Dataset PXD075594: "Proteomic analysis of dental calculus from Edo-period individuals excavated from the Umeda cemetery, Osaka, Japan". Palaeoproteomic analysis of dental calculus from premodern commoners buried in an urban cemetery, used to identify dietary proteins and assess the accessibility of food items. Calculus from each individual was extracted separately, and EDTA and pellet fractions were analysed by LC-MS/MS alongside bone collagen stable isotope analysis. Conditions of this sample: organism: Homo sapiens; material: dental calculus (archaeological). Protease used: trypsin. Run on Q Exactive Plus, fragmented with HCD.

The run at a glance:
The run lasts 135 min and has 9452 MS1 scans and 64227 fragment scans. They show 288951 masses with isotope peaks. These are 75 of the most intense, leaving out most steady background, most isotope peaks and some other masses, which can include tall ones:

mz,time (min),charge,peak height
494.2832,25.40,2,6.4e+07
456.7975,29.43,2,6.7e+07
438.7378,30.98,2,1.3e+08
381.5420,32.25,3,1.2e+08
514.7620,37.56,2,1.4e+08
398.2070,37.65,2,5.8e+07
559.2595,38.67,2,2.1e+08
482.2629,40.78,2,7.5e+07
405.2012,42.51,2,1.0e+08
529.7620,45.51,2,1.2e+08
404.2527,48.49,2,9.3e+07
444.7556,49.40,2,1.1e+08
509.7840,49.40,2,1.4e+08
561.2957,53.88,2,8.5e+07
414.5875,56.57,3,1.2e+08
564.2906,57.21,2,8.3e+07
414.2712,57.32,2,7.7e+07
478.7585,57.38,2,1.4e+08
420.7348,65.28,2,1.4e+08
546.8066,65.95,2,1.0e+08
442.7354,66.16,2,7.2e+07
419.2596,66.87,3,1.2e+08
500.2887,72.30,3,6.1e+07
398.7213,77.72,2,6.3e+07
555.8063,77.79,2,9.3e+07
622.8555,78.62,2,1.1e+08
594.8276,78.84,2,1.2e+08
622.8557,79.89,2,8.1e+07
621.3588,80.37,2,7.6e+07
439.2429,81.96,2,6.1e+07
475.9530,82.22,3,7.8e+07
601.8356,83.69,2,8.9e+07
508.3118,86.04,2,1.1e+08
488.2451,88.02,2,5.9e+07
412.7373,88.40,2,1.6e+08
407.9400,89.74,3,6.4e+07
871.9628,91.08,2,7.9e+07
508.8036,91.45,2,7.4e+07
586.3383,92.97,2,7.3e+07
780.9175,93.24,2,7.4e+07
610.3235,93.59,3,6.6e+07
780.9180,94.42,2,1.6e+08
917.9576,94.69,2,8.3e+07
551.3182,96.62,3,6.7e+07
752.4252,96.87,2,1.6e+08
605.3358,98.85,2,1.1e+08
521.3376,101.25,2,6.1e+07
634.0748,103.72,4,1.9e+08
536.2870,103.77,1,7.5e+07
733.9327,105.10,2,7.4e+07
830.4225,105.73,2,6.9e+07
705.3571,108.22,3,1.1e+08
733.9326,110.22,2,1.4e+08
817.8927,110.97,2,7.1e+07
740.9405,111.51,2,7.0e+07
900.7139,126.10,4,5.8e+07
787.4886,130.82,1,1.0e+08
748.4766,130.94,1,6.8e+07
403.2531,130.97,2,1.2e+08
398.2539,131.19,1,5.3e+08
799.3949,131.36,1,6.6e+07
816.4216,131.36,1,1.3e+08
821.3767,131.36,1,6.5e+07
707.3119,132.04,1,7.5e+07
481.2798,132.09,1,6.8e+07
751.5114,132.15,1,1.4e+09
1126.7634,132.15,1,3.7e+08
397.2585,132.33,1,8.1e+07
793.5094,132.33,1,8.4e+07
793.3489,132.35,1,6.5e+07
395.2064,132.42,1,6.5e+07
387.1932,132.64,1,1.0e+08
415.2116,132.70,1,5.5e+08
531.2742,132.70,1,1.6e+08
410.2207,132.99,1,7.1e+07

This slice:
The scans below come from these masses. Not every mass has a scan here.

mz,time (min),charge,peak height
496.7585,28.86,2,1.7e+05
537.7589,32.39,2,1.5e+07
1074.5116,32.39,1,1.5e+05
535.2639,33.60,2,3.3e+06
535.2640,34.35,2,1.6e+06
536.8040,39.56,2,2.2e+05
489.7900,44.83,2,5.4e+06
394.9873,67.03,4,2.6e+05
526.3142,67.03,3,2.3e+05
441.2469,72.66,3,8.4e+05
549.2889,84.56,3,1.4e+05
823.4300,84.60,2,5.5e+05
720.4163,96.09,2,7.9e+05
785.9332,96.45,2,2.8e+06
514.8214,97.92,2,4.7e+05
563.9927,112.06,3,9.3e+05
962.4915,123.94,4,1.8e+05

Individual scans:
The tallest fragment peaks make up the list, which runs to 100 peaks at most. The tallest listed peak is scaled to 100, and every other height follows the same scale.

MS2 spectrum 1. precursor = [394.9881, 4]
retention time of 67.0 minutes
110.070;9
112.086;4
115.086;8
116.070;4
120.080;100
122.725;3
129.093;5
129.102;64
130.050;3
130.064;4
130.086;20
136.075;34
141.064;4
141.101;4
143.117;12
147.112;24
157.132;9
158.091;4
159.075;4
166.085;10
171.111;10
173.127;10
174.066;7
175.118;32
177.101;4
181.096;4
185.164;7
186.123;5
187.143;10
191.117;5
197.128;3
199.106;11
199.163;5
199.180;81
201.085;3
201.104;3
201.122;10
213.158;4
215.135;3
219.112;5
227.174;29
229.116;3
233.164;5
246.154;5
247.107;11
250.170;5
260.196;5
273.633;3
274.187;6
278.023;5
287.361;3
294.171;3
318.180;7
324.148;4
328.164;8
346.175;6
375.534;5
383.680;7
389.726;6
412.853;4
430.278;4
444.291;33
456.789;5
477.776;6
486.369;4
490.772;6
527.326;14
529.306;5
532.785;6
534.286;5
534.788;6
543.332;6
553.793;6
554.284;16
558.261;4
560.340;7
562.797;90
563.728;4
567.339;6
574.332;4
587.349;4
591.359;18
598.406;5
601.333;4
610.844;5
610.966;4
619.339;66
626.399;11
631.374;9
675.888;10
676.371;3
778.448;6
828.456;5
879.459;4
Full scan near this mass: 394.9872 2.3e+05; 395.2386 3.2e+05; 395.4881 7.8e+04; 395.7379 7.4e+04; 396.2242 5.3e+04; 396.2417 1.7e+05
Marked peaks: 175.118 is y1 +R | 246.154 is y2 +A | 430.278 is y4 +AL | 567.339 is y5 +H | 490.772 is y9 2+ | 534.286 is y10 2+ +S | 562.797 is y11 2+ +G | 375.534 is y11 3+ | 619.339 is y12 2+ +L | 675.888 is y13 2+ +L | 227.174 is b2 +IL | 574.332 is b11 2+ | 158.091 is y1-NH3 | 553.793 is y11-H2O 2+ | 554.284 is y11-NH3 2+ | 601.333 is b12-NH3 2+ | 199.180 is a2 | 110.070 is H immonium | 112.086 is R-NH3 immonium | 534.788 is y10 2+ isotope
Leading candidate: ILLLGSGAREHALAR, probability 0.99

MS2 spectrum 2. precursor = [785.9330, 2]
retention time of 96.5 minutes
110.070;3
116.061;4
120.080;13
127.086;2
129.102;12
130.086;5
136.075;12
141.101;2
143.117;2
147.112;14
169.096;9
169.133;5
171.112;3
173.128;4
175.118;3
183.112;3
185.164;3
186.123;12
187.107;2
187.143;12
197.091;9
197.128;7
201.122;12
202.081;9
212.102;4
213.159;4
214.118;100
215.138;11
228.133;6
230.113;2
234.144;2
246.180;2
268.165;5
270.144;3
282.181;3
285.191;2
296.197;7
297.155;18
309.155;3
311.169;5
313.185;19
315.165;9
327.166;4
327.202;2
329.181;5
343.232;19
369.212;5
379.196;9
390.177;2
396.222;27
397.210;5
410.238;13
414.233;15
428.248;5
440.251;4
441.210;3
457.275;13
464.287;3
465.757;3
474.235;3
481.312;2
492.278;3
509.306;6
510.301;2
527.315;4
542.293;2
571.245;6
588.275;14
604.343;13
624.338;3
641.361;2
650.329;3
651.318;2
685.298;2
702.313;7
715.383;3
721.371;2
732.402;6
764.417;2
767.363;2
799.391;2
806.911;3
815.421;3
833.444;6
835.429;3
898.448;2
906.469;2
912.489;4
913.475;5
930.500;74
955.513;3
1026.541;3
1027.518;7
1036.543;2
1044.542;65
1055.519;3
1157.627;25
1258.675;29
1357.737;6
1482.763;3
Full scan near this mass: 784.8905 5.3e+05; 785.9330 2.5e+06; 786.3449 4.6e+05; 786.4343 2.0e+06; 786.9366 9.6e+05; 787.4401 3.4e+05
Marked peaks: 147.112 is y1 +K | 246.180 is y2 +V | 343.232 is y3 +P | 457.275 is y4 +N | 604.343 is y5 +F | 732.402 is y6 +Q | 833.444 is y7 +T | 930.500 is y8 +P | 465.757 is y8 2+ | 1044.542 is y9 +N | 1157.627 is y10 +I | 1258.675 is y11 +T | 1357.737 is y12 +V | 214.118 is b2 +VN | 313.185 is b3 +V | 414.233 is b4 +T | 527.315 is b5 +I | 641.361 is b6 +N | 129.102 is y1-H2O | 130.086 is y1-NH3 | 440.251 is y4-NH3 | 912.489 is y8-H2O | 913.475 is y8-NH3 | 1026.541 is y9-H2O | 1027.518 is y9-NH3 | 197.091 is b2-NH3 | 396.222 is b4-H2O | 397.210 is b4-NH3 | 509.306 is b5-H2O | 624.338 is b6-NH3 | 186.123 is a2 | 285.191 is a3 | 169.133 is PV-CO internal | 173.128 is VT-CO internal | 183.112 is VT-H2O internal | 187.143 is TI-CO internal | 197.128 is PV internal | 201.122 is VT internal | 212.102 is NP internal | 215.138 is TI internal | 228.133 is IN internal | 230.113 is TQ internal | 297.155 is NVT-H2O internal | 309.155 is PTQ-H2O internal | 311.169 is NPV internal | 315.165 is NVT internal | 327.166 is PTQ internal | 329.181 is TIN internal | 390.177 is QFN internal | 428.248 is NVTI internal | 441.210 is NPTQ internal | 474.235 is PTQF internal | 588.275 is PTQFN internal | 120.080 is F immonium
Leading candidate: VNVTINPTQFNPVK, probability 0.99

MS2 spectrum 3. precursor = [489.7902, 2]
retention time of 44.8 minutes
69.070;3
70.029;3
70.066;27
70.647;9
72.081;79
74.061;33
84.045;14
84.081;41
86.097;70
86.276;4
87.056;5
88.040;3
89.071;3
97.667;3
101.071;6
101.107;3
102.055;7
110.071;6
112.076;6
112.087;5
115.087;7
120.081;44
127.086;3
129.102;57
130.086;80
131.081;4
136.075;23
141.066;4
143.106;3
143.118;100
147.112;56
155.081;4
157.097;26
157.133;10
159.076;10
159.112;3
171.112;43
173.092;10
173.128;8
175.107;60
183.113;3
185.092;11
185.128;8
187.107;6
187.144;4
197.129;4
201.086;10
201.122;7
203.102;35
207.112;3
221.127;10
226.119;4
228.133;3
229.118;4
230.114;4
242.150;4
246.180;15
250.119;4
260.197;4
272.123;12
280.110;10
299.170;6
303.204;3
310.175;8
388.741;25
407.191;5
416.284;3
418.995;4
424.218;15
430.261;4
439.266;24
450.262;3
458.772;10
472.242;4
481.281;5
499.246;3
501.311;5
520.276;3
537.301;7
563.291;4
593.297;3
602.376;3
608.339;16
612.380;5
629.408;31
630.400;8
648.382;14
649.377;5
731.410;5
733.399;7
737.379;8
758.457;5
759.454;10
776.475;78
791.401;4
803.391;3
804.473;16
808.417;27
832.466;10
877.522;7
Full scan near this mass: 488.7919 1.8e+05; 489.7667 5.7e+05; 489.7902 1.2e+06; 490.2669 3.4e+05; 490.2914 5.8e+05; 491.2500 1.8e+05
Marked peaks: 147.112 is y1 +K | 246.180 is y2 +V | 303.204 is y3 +G | 416.284 is y4 +L | 629.408 is y6 +GR | 776.475 is y7 +F | 388.741 is y7 2+ | 877.522 is y8 +T | 439.266 is y8 2+ | 203.102 is b2 +TT | 407.191 is b4 +FG | 563.291 is b5 +R | 733.399 is b7 +LG | 832.466 is b8 +V | 129.102 is y1-H2O | 130.086 is y1-NH3 | 612.380 is y6-NH3 | 759.454 is y7-NH3 | 430.261 is y8-H2O 2+ | 185.092 is b2-H2O | 74.061 is a1 | 175.107 is a2 | 804.473 is a8 | 481.281 is parent-NH3 2+ | 143.118 is LG-CO internal | 157.097 is GV internal | 171.112 is LG internal | 72.081 is V immonium | 84.081 is K-NH3 immonium | 86.097 is L/I immonium | 101.107 is K immonium | 112.087 is R-NH3 immonium | 120.081 is F immonium
Leading candidate: TTFGRLGVK, probability 0.80; TTFGRIGVK, probability 0.20
Leucine and isoleucine cannot be told apart here.

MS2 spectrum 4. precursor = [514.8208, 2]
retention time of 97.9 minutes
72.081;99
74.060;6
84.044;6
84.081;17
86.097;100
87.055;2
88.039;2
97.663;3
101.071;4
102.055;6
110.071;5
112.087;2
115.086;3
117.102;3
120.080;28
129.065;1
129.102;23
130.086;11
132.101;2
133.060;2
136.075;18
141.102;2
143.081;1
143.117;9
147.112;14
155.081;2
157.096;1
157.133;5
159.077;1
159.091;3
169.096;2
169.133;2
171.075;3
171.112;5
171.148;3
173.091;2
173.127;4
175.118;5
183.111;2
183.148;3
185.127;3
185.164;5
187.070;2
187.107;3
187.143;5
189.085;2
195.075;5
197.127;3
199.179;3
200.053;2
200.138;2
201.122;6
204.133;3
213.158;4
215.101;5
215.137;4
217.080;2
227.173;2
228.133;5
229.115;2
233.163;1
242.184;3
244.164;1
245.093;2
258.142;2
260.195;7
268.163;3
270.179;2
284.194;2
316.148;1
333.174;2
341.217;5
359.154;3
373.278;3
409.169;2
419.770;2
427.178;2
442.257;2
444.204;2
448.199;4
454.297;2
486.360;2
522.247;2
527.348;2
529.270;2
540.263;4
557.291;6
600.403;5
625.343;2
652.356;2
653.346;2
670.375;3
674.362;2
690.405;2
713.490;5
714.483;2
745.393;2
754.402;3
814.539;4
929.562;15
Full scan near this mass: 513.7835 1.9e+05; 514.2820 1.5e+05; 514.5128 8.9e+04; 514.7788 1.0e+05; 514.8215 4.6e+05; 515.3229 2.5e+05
Marked peaks: 147.112 is y1 +K | 260.195 is y2 +L | 373.278 is y3 +I | 486.360 is y4 +L | 600.403 is y5 +N | 713.490 is y6 +L | 814.539 is y7 +T | 929.562 is y8 +D | 215.101 is b2 +VD | 316.148 is b3 +T | 129.102 is y1-H2O | 130.086 is y1-NH3 | 242.184 is y2-H2O | 187.107 is a2 | 187.143 is TL-CO internal | 189.085 is DT-CO internal | 197.127 is TL-H2O internal | 199.179 is LI-CO internal | 200.138 is LN-CO internal | 215.137 is TL internal | 217.080 is DT internal | 227.173 is LI internal | 228.133 is LN internal | 341.217 is LNL internal | 444.204 is DTLN internal | 454.297 is LNLI internal | 72.081 is V immonium | 74.060 is T immonium | 84.081 is K-NH3 immonium | 86.097 is L/I immonium | 87.055 is N immonium | 88.039 is D immonium
Leading candidate: VDTLNLILK, probability 0.99

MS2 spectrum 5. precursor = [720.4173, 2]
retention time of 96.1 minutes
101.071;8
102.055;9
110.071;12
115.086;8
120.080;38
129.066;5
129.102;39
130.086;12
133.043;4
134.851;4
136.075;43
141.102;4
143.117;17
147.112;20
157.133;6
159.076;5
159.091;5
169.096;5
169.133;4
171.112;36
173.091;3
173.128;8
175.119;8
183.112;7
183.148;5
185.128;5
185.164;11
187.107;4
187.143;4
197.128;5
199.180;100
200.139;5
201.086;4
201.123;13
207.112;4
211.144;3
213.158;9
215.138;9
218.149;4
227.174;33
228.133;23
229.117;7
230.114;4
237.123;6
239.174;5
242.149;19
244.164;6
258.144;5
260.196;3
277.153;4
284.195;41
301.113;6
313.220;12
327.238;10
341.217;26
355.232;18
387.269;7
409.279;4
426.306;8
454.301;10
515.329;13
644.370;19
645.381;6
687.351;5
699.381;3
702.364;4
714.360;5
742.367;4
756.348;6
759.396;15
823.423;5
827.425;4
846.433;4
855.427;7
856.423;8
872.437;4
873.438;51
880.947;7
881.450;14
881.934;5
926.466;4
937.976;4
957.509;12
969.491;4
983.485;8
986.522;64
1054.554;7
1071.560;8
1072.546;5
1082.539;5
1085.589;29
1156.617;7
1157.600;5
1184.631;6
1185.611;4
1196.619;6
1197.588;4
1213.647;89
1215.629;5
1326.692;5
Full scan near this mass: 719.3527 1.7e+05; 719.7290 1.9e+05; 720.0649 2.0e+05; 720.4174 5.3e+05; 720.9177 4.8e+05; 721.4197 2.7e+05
Marked peaks: 387.269 is y3 +RVL | 515.329 is y4 +Q | 644.370 is y5 +E | 759.396 is y6 +D | 873.438 is y7 +N | 986.522 is y8 +L | 1085.589 is y9 +V | 1156.617 is y10 +A | 1213.647 is y11 +G | 227.174 is b2 +II | 284.195 is b3 +G | 355.232 is b4 +A | 454.301 is b5 +V | 213.158 is y2-H2O | 742.367 is y6-NH3 | 855.427 is y7-H2O | 969.491 is y8-NH3 | 1196.619 is y11-NH3 | 199.180 is a2 | 327.238 is a4 | 426.306 is a5 | 129.066 is GA internal | 143.117 is IG-CO internal | 171.112 is IG internal | 200.139 is LN-CO internal | 228.133 is LN internal | 242.149 is IGA internal | 341.217 is IGAV internal | 101.071 is Q immonium | 102.055 is E immonium
Leading candidate: IIGAVLNDEQRVL, probability 0.99

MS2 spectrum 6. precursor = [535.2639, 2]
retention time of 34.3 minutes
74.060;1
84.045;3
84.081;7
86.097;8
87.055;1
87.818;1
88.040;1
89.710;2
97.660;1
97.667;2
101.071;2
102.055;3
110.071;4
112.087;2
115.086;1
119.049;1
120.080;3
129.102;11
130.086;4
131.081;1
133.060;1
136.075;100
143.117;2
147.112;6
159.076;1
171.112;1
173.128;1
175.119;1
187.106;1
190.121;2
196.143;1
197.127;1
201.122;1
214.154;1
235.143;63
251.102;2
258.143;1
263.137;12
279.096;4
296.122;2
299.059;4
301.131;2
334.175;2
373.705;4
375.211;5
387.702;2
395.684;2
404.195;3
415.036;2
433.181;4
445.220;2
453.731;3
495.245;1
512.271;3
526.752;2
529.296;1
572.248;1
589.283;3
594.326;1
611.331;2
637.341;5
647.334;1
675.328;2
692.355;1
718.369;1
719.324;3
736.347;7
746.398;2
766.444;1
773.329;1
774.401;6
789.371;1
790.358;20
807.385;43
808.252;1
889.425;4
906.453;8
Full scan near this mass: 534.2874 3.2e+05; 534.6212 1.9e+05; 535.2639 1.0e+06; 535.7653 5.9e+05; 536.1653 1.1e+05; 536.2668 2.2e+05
Marked peaks: 133.060 is y1 +N | 296.122 is y2 +Y | 433.181 is y3 +H | 589.283 is y4 +R | 736.347 is y5 +F | 807.385 is y6 +A | 404.195 is y6 2+ | 906.453 is y7 +V | 453.731 is y7 2+ | 263.137 is b2 +YV | 334.175 is b3 +A | 637.341 is b5 +FR | 774.401 is b6 +H | 387.702 is b6 2+ | 279.096 is y2-NH3 | 572.248 is y4-NH3 | 719.324 is y5-NH3 | 790.358 is y6-NH3 | 395.684 is y6-NH3 2+ | 889.425 is y7-NH3 | 445.220 is y7-NH3 2+ | 235.143 is a2 | 526.752 is parent-NH3 2+ | 143.117 is VA-CO internal | 171.112 is VA internal | 301.131 is HY internal | 375.211 is AFR internal | 512.271 is AFRH internal | 87.055 is N immonium | 110.071 is H immonium | 112.087 is R-NH3 immonium | 120.080 is F immonium | 136.075 is Y immonium
Leading candidate: YVAFRHYN, probability 0.99

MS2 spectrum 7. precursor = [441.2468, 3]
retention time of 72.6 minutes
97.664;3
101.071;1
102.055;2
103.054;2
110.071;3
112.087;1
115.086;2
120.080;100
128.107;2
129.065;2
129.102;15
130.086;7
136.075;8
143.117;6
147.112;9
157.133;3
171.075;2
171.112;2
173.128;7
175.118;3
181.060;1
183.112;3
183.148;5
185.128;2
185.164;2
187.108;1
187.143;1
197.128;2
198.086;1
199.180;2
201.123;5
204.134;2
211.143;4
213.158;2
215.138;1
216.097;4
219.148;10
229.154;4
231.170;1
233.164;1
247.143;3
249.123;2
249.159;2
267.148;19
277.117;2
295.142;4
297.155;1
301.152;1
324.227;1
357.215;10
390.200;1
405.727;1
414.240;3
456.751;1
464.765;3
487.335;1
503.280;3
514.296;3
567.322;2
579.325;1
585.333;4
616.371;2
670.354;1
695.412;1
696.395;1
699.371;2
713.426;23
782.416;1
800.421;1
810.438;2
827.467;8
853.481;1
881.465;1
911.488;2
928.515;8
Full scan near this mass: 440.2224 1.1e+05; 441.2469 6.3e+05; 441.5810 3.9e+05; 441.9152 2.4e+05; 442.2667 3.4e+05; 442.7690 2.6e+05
Marked peaks: 147.112 is y1 +K | 487.335 is y4 +RLA | 616.371 is y5 +E | 713.426 is y6 +P | 357.215 is y6 2+ | 827.467 is y7 +N | 414.240 is y7 2+ | 928.515 is y8 +T | 464.765 is y8 2+ | 514.296 is y9 2+ +V | 295.142 is b2 +FF | 129.102 is y1-H2O | 130.086 is y1-NH3 | 201.123 is y2-NH3 | 695.412 is y6-H2O | 696.395 is y6-NH3 | 810.438 is y7-NH3 | 405.727 is y7-NH3 2+ | 911.488 is y8-NH3 | 579.325 is y10-NH3 2+ | 267.148 is a2 | 157.133 is LA-CO internal | 185.128 is LA internal | 198.086 is TN-H2O internal | 216.097 is TN internal | 219.148 is FV-CO internal | 247.143 is FV internal | 567.322 is PERLA internal | 102.055 is E immonium | 112.087 is R-NH3 immonium | 120.080 is F immonium
Leading candidate: FFVTNPERLAK, probability 0.99

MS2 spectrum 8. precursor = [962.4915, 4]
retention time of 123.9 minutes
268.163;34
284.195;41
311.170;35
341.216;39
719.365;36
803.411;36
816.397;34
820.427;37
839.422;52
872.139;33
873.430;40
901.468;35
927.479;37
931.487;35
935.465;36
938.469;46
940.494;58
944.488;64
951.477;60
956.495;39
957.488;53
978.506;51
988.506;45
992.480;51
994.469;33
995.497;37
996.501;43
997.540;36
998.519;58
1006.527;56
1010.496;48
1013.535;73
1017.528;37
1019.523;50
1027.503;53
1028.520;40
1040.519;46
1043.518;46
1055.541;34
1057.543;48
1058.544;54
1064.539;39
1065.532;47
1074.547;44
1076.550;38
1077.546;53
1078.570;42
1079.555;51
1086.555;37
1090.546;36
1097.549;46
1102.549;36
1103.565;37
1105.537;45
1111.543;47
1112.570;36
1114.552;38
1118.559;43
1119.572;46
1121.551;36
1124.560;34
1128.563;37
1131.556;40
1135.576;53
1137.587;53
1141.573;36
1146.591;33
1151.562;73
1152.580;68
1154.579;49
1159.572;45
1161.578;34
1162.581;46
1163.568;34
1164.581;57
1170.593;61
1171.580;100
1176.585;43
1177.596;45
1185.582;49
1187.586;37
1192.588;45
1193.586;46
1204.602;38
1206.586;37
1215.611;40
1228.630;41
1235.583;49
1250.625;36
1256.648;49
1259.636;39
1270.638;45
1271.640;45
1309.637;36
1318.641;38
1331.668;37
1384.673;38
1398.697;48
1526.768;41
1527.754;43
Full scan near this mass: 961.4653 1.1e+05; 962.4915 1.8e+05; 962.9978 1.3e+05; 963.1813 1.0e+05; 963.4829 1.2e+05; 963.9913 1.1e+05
Marked peaks: 1135.576 is y10 | 1192.588 is y11 +G | 1259.636 is y25 2+ | 341.216 is b3 +LVQ | 1058.544 is b18 2+ | 1137.587 is b20 2+ +GT | 1271.640 is b23 2+ +PGN | 1250.625 is y25-H2O 2+ | 1215.611 is b9-NH3 | 1078.570 is b19-NH3 2+ | 1128.563 is b20-H2O 2+ | 1177.596 is b21-NH3 2+ | 1193.586 is y11 isotope
Leading candidate: LVQWWSLRYPLVAGQGNFGTPGNLGPAAPRYTECK, probability 0.25; anything else, probability 0.75

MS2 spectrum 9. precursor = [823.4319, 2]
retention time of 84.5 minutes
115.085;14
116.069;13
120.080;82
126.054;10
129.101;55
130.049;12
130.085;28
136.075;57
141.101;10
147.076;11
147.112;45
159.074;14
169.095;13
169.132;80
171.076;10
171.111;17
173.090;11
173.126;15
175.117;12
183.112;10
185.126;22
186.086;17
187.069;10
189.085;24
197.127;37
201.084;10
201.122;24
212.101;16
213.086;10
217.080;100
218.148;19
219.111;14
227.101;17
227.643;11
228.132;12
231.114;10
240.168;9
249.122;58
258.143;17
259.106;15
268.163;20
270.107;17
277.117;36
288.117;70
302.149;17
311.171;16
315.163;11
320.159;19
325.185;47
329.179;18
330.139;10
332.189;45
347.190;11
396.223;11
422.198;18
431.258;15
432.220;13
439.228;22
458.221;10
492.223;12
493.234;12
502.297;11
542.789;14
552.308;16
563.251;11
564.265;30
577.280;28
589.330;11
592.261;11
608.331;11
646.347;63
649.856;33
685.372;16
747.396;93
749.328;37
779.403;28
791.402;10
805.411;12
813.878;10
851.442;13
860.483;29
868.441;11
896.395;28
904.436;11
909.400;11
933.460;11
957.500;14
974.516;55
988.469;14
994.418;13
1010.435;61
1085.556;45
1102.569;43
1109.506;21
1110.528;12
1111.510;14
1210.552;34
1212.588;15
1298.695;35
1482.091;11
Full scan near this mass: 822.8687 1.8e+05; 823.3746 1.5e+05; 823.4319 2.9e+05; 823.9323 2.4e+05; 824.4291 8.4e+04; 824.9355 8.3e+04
Marked peaks: 147.112 is y1 +K | 332.189 is y3 +GQ | 431.258 is y4 +V | 502.297 is y5 +A | 589.330 is y6 +S | 646.347 is y7 +G | 747.396 is y8 +T | 860.483 is y9 +L | 974.516 is y10 +N | 1102.569 is y11 +Q | 1298.695 is y13 +PV | 649.856 is y13 2+ | 685.372 is y14 2+ +A | 277.117 is b2 +EF | 129.101 is y1-H2O | 130.085 is y1-NH3 | 258.143 is y2-NH3 | 315.163 is y3-NH3 | 957.500 is y10-NH3 | 1085.556 is y11-NH3 | 542.789 is y11-H2O 2+ | 259.106 is b2-H2O | 330.139 is b3-H2O | 249.122 is a2 | 320.159 is a3 | 228.132 is AVG internal | 268.163 is APV internal | 311.171 is NLT-H2O internal | 325.185 is PVQ internal | 329.179 is NLT internal | 396.223 is APVQ internal | 439.228 is PVQN internal | 552.308 is PVQNL internal | 120.080 is F immonium
Leading candidate: EFAPVQNLTGSAVGQK, probability 0.99

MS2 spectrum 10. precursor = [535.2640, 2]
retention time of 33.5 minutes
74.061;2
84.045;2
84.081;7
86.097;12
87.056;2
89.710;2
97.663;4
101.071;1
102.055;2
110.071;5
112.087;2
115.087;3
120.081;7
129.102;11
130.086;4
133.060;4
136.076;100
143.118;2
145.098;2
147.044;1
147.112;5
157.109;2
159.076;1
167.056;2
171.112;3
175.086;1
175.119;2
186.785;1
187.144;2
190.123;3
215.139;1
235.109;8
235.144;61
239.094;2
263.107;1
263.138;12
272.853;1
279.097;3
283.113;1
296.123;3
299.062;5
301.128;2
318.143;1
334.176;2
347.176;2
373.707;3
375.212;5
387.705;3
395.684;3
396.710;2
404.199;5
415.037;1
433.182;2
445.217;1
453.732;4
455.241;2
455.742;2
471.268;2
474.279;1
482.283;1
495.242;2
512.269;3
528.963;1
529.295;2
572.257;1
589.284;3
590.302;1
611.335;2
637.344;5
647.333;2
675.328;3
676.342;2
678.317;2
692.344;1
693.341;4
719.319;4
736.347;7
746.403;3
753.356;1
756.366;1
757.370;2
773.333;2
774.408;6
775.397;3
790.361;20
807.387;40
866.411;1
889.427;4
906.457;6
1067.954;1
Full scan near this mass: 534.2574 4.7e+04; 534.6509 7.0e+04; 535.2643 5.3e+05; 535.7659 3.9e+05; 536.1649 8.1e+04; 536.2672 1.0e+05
Same precursor as scan 6. Recurring here: scan 6's y2, y3, y4, y5, y6, y6 2+, y7 and y7 2+.
Marked peaks: 133.060 is y1 +N | 296.123 is y2 +Y | 433.182 is y3 +H | 589.284 is y4 +R | 736.347 is y5 +F | 807.387 is y6 +A | 404.199 is y6 2+ | 906.457 is y7 +V | 453.732 is y7 2+ | 263.138 is b2 +YV | 334.176 is b3 +A | 637.344 is b5 +FR | 774.408 is b6 +H | 387.705 is b6 2+ | 279.097 is y2-NH3 | 572.257 is y4-NH3 | 719.319 is y5-NH3 | 790.361 is y6-NH3 | 395.684 is y6-NH3 2+ | 889.427 is y7-NH3 | 445.217 is y7-NH3 2+ | 757.370 is b6-NH3 | 235.144 is a2 | 746.403 is a6 | 143.118 is VA-CO internal | 171.112 is VA internal | 301.128 is HY internal | 375.212 is AFR internal | 474.279 is VAFR internal | 512.269 is AFRH internal | 87.056 is N immonium | 110.071 is H immonium | 112.087 is R-NH3 immonium | 120.081 is F immonium | 136.076 is Y immonium
Leading candidate: YVAFRHYN, probability 0.99

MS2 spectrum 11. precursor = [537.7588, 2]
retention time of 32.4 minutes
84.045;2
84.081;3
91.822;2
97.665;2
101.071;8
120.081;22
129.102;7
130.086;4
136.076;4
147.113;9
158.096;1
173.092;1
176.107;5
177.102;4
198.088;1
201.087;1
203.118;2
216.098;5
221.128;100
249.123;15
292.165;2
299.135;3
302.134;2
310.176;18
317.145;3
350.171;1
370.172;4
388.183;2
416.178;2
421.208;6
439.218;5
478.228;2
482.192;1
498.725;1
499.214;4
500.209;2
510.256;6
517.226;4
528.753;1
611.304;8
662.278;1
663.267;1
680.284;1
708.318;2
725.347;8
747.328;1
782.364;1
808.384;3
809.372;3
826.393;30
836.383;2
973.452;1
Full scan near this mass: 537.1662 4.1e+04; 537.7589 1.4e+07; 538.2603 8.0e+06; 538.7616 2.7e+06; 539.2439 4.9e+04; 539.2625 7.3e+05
Marked peaks: 147.113 is y1 +K | 310.176 is y2 +Y | 439.218 is y3 +E | 510.256 is y4 +A | 611.304 is y5 +T | 725.347 is y6 +N | 826.393 is y7 +T | 249.123 is b2 +TF | 350.171 is b3 +T | 129.102 is y1-H2O | 130.086 is y1-NH3 | 292.165 is y2-H2O | 421.208 is y3-H2O | 708.318 is y6-NH3 | 808.384 is y7-H2O | 809.372 is y7-NH3 | 478.228 is y8-H2O 2+ | 747.328 is b7-H2O | 221.128 is a2 | 528.753 is parent-H2O 2+ | 173.092 is TA internal | 198.088 is TN-H2O internal | 201.087 is AE internal | 216.098 is TN internal | 299.135 is TNT-H2O internal | 302.134 is TAE internal | 317.145 is TNT internal | 388.183 is TNTA internal | 416.178 is NTAE internal | 84.045 is E-H2O immonium | 84.081 is K-NH3 immonium | 120.081 is F immonium | 136.076 is Y immonium
Leading candidate: TFTNTAEYK, probability 0.99

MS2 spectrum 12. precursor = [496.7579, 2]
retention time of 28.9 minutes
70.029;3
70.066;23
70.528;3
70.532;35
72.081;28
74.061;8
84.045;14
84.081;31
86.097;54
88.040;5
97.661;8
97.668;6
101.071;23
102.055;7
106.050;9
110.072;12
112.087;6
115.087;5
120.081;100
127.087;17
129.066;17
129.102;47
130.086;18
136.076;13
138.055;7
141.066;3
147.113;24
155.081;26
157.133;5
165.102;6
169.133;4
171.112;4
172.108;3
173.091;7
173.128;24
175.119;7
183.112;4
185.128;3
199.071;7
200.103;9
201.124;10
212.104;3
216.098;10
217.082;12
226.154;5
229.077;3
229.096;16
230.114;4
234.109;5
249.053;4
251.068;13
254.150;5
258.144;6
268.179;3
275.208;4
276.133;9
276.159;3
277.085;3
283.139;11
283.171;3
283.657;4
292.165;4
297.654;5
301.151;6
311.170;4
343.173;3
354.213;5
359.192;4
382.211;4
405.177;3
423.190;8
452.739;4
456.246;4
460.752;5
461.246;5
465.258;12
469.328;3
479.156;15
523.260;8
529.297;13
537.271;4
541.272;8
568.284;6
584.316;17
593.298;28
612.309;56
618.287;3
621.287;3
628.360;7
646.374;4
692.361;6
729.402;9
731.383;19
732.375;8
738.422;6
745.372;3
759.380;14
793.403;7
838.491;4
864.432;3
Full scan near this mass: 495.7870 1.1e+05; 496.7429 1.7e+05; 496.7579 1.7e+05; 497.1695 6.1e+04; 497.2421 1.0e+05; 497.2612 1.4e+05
Marked peaks: 147.113 is y1 +K | 276.159 is y2 +E | 423.190 is y3 +M(+15.99) | 593.298 is y5 +GI | 692.361 is y6 +V | 793.403 is y7 +T | 864.432 is y8 +A | 461.246 is y9 2+ +G | 129.066 is b2 +AG | 200.103 is b3 +A | 301.151 is b4 +T | 129.102 is y1-H2O | 130.086 is y1-NH3 | 258.144 is y2-H2O | 359.192 is y3-CH4SO | 405.177 is y3-H2O | 529.297 is y5-CH4SO | 283.139 is b4-H2O | 382.211 is b5-H2O | 101.071 is a2 | 172.108 is a3 | 212.104 is GAT-H2O internal | 230.114 is GAT internal | 72.081 is V immonium | 74.061 is T immonium | 84.045 is E-H2O immonium | 84.081 is K-NH3 immonium | 86.097 is L/I immonium | 102.055 is E immonium
Leading candidate: AGATVGIM(+15.99)EK, probability 0.99

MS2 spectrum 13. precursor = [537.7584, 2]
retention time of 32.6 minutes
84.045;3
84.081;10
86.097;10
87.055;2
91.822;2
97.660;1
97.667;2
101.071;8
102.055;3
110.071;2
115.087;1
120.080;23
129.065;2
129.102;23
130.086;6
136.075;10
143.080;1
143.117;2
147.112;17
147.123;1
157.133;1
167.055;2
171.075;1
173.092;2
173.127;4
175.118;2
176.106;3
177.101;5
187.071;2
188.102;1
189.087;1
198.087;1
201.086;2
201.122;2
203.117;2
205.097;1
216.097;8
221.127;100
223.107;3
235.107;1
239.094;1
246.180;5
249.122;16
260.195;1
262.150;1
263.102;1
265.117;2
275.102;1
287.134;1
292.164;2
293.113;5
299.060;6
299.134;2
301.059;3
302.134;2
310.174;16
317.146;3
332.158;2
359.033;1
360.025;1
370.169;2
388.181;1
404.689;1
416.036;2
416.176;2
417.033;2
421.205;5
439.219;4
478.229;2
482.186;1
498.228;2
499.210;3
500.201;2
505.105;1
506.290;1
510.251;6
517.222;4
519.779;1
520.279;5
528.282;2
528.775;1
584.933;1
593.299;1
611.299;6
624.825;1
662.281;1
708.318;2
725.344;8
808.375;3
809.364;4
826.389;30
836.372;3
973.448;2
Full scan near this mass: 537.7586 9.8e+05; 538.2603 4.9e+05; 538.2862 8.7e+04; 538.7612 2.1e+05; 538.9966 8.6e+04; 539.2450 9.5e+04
The same precursor as scan 11 and at about the same time. Recurring here: scan 11's b2, y1, y2, y3, y4, y5, y6 and y7.
Marked peaks: 147.112 is y1 +K | 310.174 is y2 +Y | 439.219 is y3 +E | 510.251 is y4 +A | 611.299 is y5 +T | 725.344 is y6 +N | 826.389 is y7 +T | 973.448 is y8 +F | 249.122 is b2 +TF | 129.102 is y1-H2O | 130.086 is y1-NH3 | 292.164 is y2-H2O | 421.205 is y3-H2O | 708.318 is y6-NH3 | 808.375 is y7-H2O | 809.364 is y7-NH3 | 404.689 is y7-H2O 2+ | 478.229 is y8-H2O 2+ | 332.158 is b3-H2O | 221.127 is a2 | 173.092 is TA internal | 188.102 is TN-CO internal | 198.087 is TN-H2O internal | 201.086 is AE internal | 216.097 is TN internal | 265.117 is EY-CO internal | 275.102 is EY-H2O internal | 287.134 is NTA internal | 293.113 is EY internal | 299.134 is TNT-H2O internal | 302.134 is TAE internal | 317.146 is TNT internal | 388.181 is TNTA internal | 416.176 is NTAE internal | 84.045 is E-H2O immonium | 84.081 is K-NH3 immonium | 87.055 is N immonium | 102.055 is E immonium | 120.080 is F immonium | 136.075 is Y immonium
Leading candidate: TFTNTAEYK, probability 0.99

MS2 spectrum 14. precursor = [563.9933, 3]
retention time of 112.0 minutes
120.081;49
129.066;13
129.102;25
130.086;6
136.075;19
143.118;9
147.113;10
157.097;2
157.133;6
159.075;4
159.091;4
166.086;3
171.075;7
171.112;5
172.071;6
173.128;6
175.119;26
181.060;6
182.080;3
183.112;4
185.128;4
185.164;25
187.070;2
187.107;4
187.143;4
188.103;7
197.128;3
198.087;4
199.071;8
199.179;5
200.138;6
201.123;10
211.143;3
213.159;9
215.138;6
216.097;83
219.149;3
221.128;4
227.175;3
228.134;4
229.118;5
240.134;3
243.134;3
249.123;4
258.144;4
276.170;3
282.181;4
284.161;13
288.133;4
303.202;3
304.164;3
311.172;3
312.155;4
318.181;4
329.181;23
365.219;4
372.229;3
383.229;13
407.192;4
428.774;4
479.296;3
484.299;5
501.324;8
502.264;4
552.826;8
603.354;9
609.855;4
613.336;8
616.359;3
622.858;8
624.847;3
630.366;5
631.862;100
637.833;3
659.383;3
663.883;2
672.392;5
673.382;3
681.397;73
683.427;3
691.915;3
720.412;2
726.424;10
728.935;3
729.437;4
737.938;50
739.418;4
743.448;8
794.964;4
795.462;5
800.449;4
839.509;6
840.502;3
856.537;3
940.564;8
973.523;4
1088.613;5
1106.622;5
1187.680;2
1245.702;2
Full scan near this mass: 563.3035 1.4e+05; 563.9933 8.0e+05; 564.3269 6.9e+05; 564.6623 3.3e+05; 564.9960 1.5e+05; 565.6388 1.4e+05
Marked peaks: 175.119 is y1 +R | 501.324 is y4 +AVR | 630.366 is y5 +E | 743.448 is y6 +L | 372.229 is y6 2+ | 856.537 is y7 +L | 428.774 is y7 2+ | 479.296 is y8 2+ +T | 552.826 is y9 2+ +F | 603.354 is y10 2+ +T | 631.862 is y11 2+ +G | 681.397 is y12 2+ +V | 737.938 is y13 2+ +L | 794.964 is y14 2+ +N | 216.097 is b2 +TN | 329.181 is b3 +L | 484.299 is y4-NH3 | 613.336 is y5-NH3 | 726.424 is y6-NH3 | 839.509 is y7-NH3 | 940.564 is y8-NH3 | 1187.680 is y10-H2O | 1245.702 is y11-NH3 | 622.858 is y11-H2O 2+ | 672.392 is y12-H2O 2+ | 728.935 is y13-H2O 2+ | 198.087 is b2-H2O | 199.071 is b2-NH3 | 311.172 is b3-H2O | 312.155 is b3-NH3 | 188.103 is a2 | 129.102 is VG-CO internal | 143.118 is AV-CO internal | 157.097 is VG internal | 159.075 is GT internal | 171.112 is AV internal | 185.164 is LV-CO internal | 187.143 is TL-CO internal | 197.128 is TL-H2O internal | 199.179 is LL-CO internal | 200.138 is NL-CO internal | 213.159 is LV internal | 215.138 is TL internal | 221.128 is TF-CO internal | 227.175 is LL internal | 228.134 is NL internal | 240.134 is VGT-H2O internal | 243.134 is LE internal | 249.123 is TF internal | 258.144 is VGT internal | 407.192 is GTFT internal | 120.081 is F immonium | 729.437 is y13-H2O 2+ isotope | 795.462 is y14 2+ isotope
Leading candidate: TNLVGTFTLLEAVRR, probability 0.99

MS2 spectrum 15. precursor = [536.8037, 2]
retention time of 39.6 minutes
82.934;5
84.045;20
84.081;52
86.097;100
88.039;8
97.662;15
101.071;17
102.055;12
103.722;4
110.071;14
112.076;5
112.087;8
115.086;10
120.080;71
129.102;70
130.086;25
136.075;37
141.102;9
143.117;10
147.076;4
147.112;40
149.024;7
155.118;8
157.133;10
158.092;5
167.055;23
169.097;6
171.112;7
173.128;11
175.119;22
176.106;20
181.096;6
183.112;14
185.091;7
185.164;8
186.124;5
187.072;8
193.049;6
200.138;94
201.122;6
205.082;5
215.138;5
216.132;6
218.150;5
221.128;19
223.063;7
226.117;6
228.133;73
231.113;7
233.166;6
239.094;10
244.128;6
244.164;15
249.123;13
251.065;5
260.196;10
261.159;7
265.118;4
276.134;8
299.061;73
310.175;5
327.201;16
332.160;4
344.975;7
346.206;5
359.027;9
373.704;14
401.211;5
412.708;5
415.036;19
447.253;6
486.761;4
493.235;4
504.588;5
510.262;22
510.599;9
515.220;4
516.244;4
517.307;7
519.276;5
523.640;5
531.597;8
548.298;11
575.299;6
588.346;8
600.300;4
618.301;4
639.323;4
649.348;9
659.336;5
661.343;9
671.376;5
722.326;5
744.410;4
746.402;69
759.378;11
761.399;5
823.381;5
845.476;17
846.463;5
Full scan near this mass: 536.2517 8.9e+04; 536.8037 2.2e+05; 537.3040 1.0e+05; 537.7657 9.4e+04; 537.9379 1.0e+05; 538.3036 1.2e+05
Marked peaks: 147.112 is y1 +K | 218.150 is y2 +A | 346.206 is y4 +GA | 447.253 is y5 +T | 548.298 is y6 +T | 649.348 is y7 +T | 746.402 is y8 +P | 373.704 is y8 2+ | 845.476 is y9 +V | 228.133 is b2 +NI | 327.201 is b3 +V | 129.102 is y1-H2O | 130.086 is y1-NH3 | 201.122 is y2-NH3 | 310.175 is b3-NH3 | 200.138 is a2 | 84.081 is K-NH3 immonium | 86.097 is L/I immonium
Leading candidate: NIVPTTTGAAK, probability 0.99

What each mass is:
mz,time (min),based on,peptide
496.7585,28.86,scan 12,AGATVGIM(+15.99)EK
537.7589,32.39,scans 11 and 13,TFTNTAEYK
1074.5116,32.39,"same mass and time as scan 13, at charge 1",TFTNTAEYK
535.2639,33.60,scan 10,YVAFRHYN
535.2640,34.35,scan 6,YVAFRHYN
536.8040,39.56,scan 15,NIVPTTTGAAK
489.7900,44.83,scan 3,TTFGRLGVK (I or L uncertain)
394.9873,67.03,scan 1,ILLLGSGAREHALAR
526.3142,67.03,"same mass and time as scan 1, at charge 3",ILLLGSGAREHALAR
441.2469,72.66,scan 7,FFVTNPERLAK
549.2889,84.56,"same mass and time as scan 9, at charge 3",EFAPVQNLTGSAVGQK
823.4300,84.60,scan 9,EFAPVQNLTGSAVGQK
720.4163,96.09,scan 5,IIGAVLNDEQRVL
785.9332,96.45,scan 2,VNVTINPTQFNPVK
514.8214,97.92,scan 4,VDTLNLILK
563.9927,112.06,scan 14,TNLVGTFTLLEAVRR
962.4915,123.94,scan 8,LVQWWSLRYPLVAGQGNFGTPGNLGPAAPRYTECK (only a guess)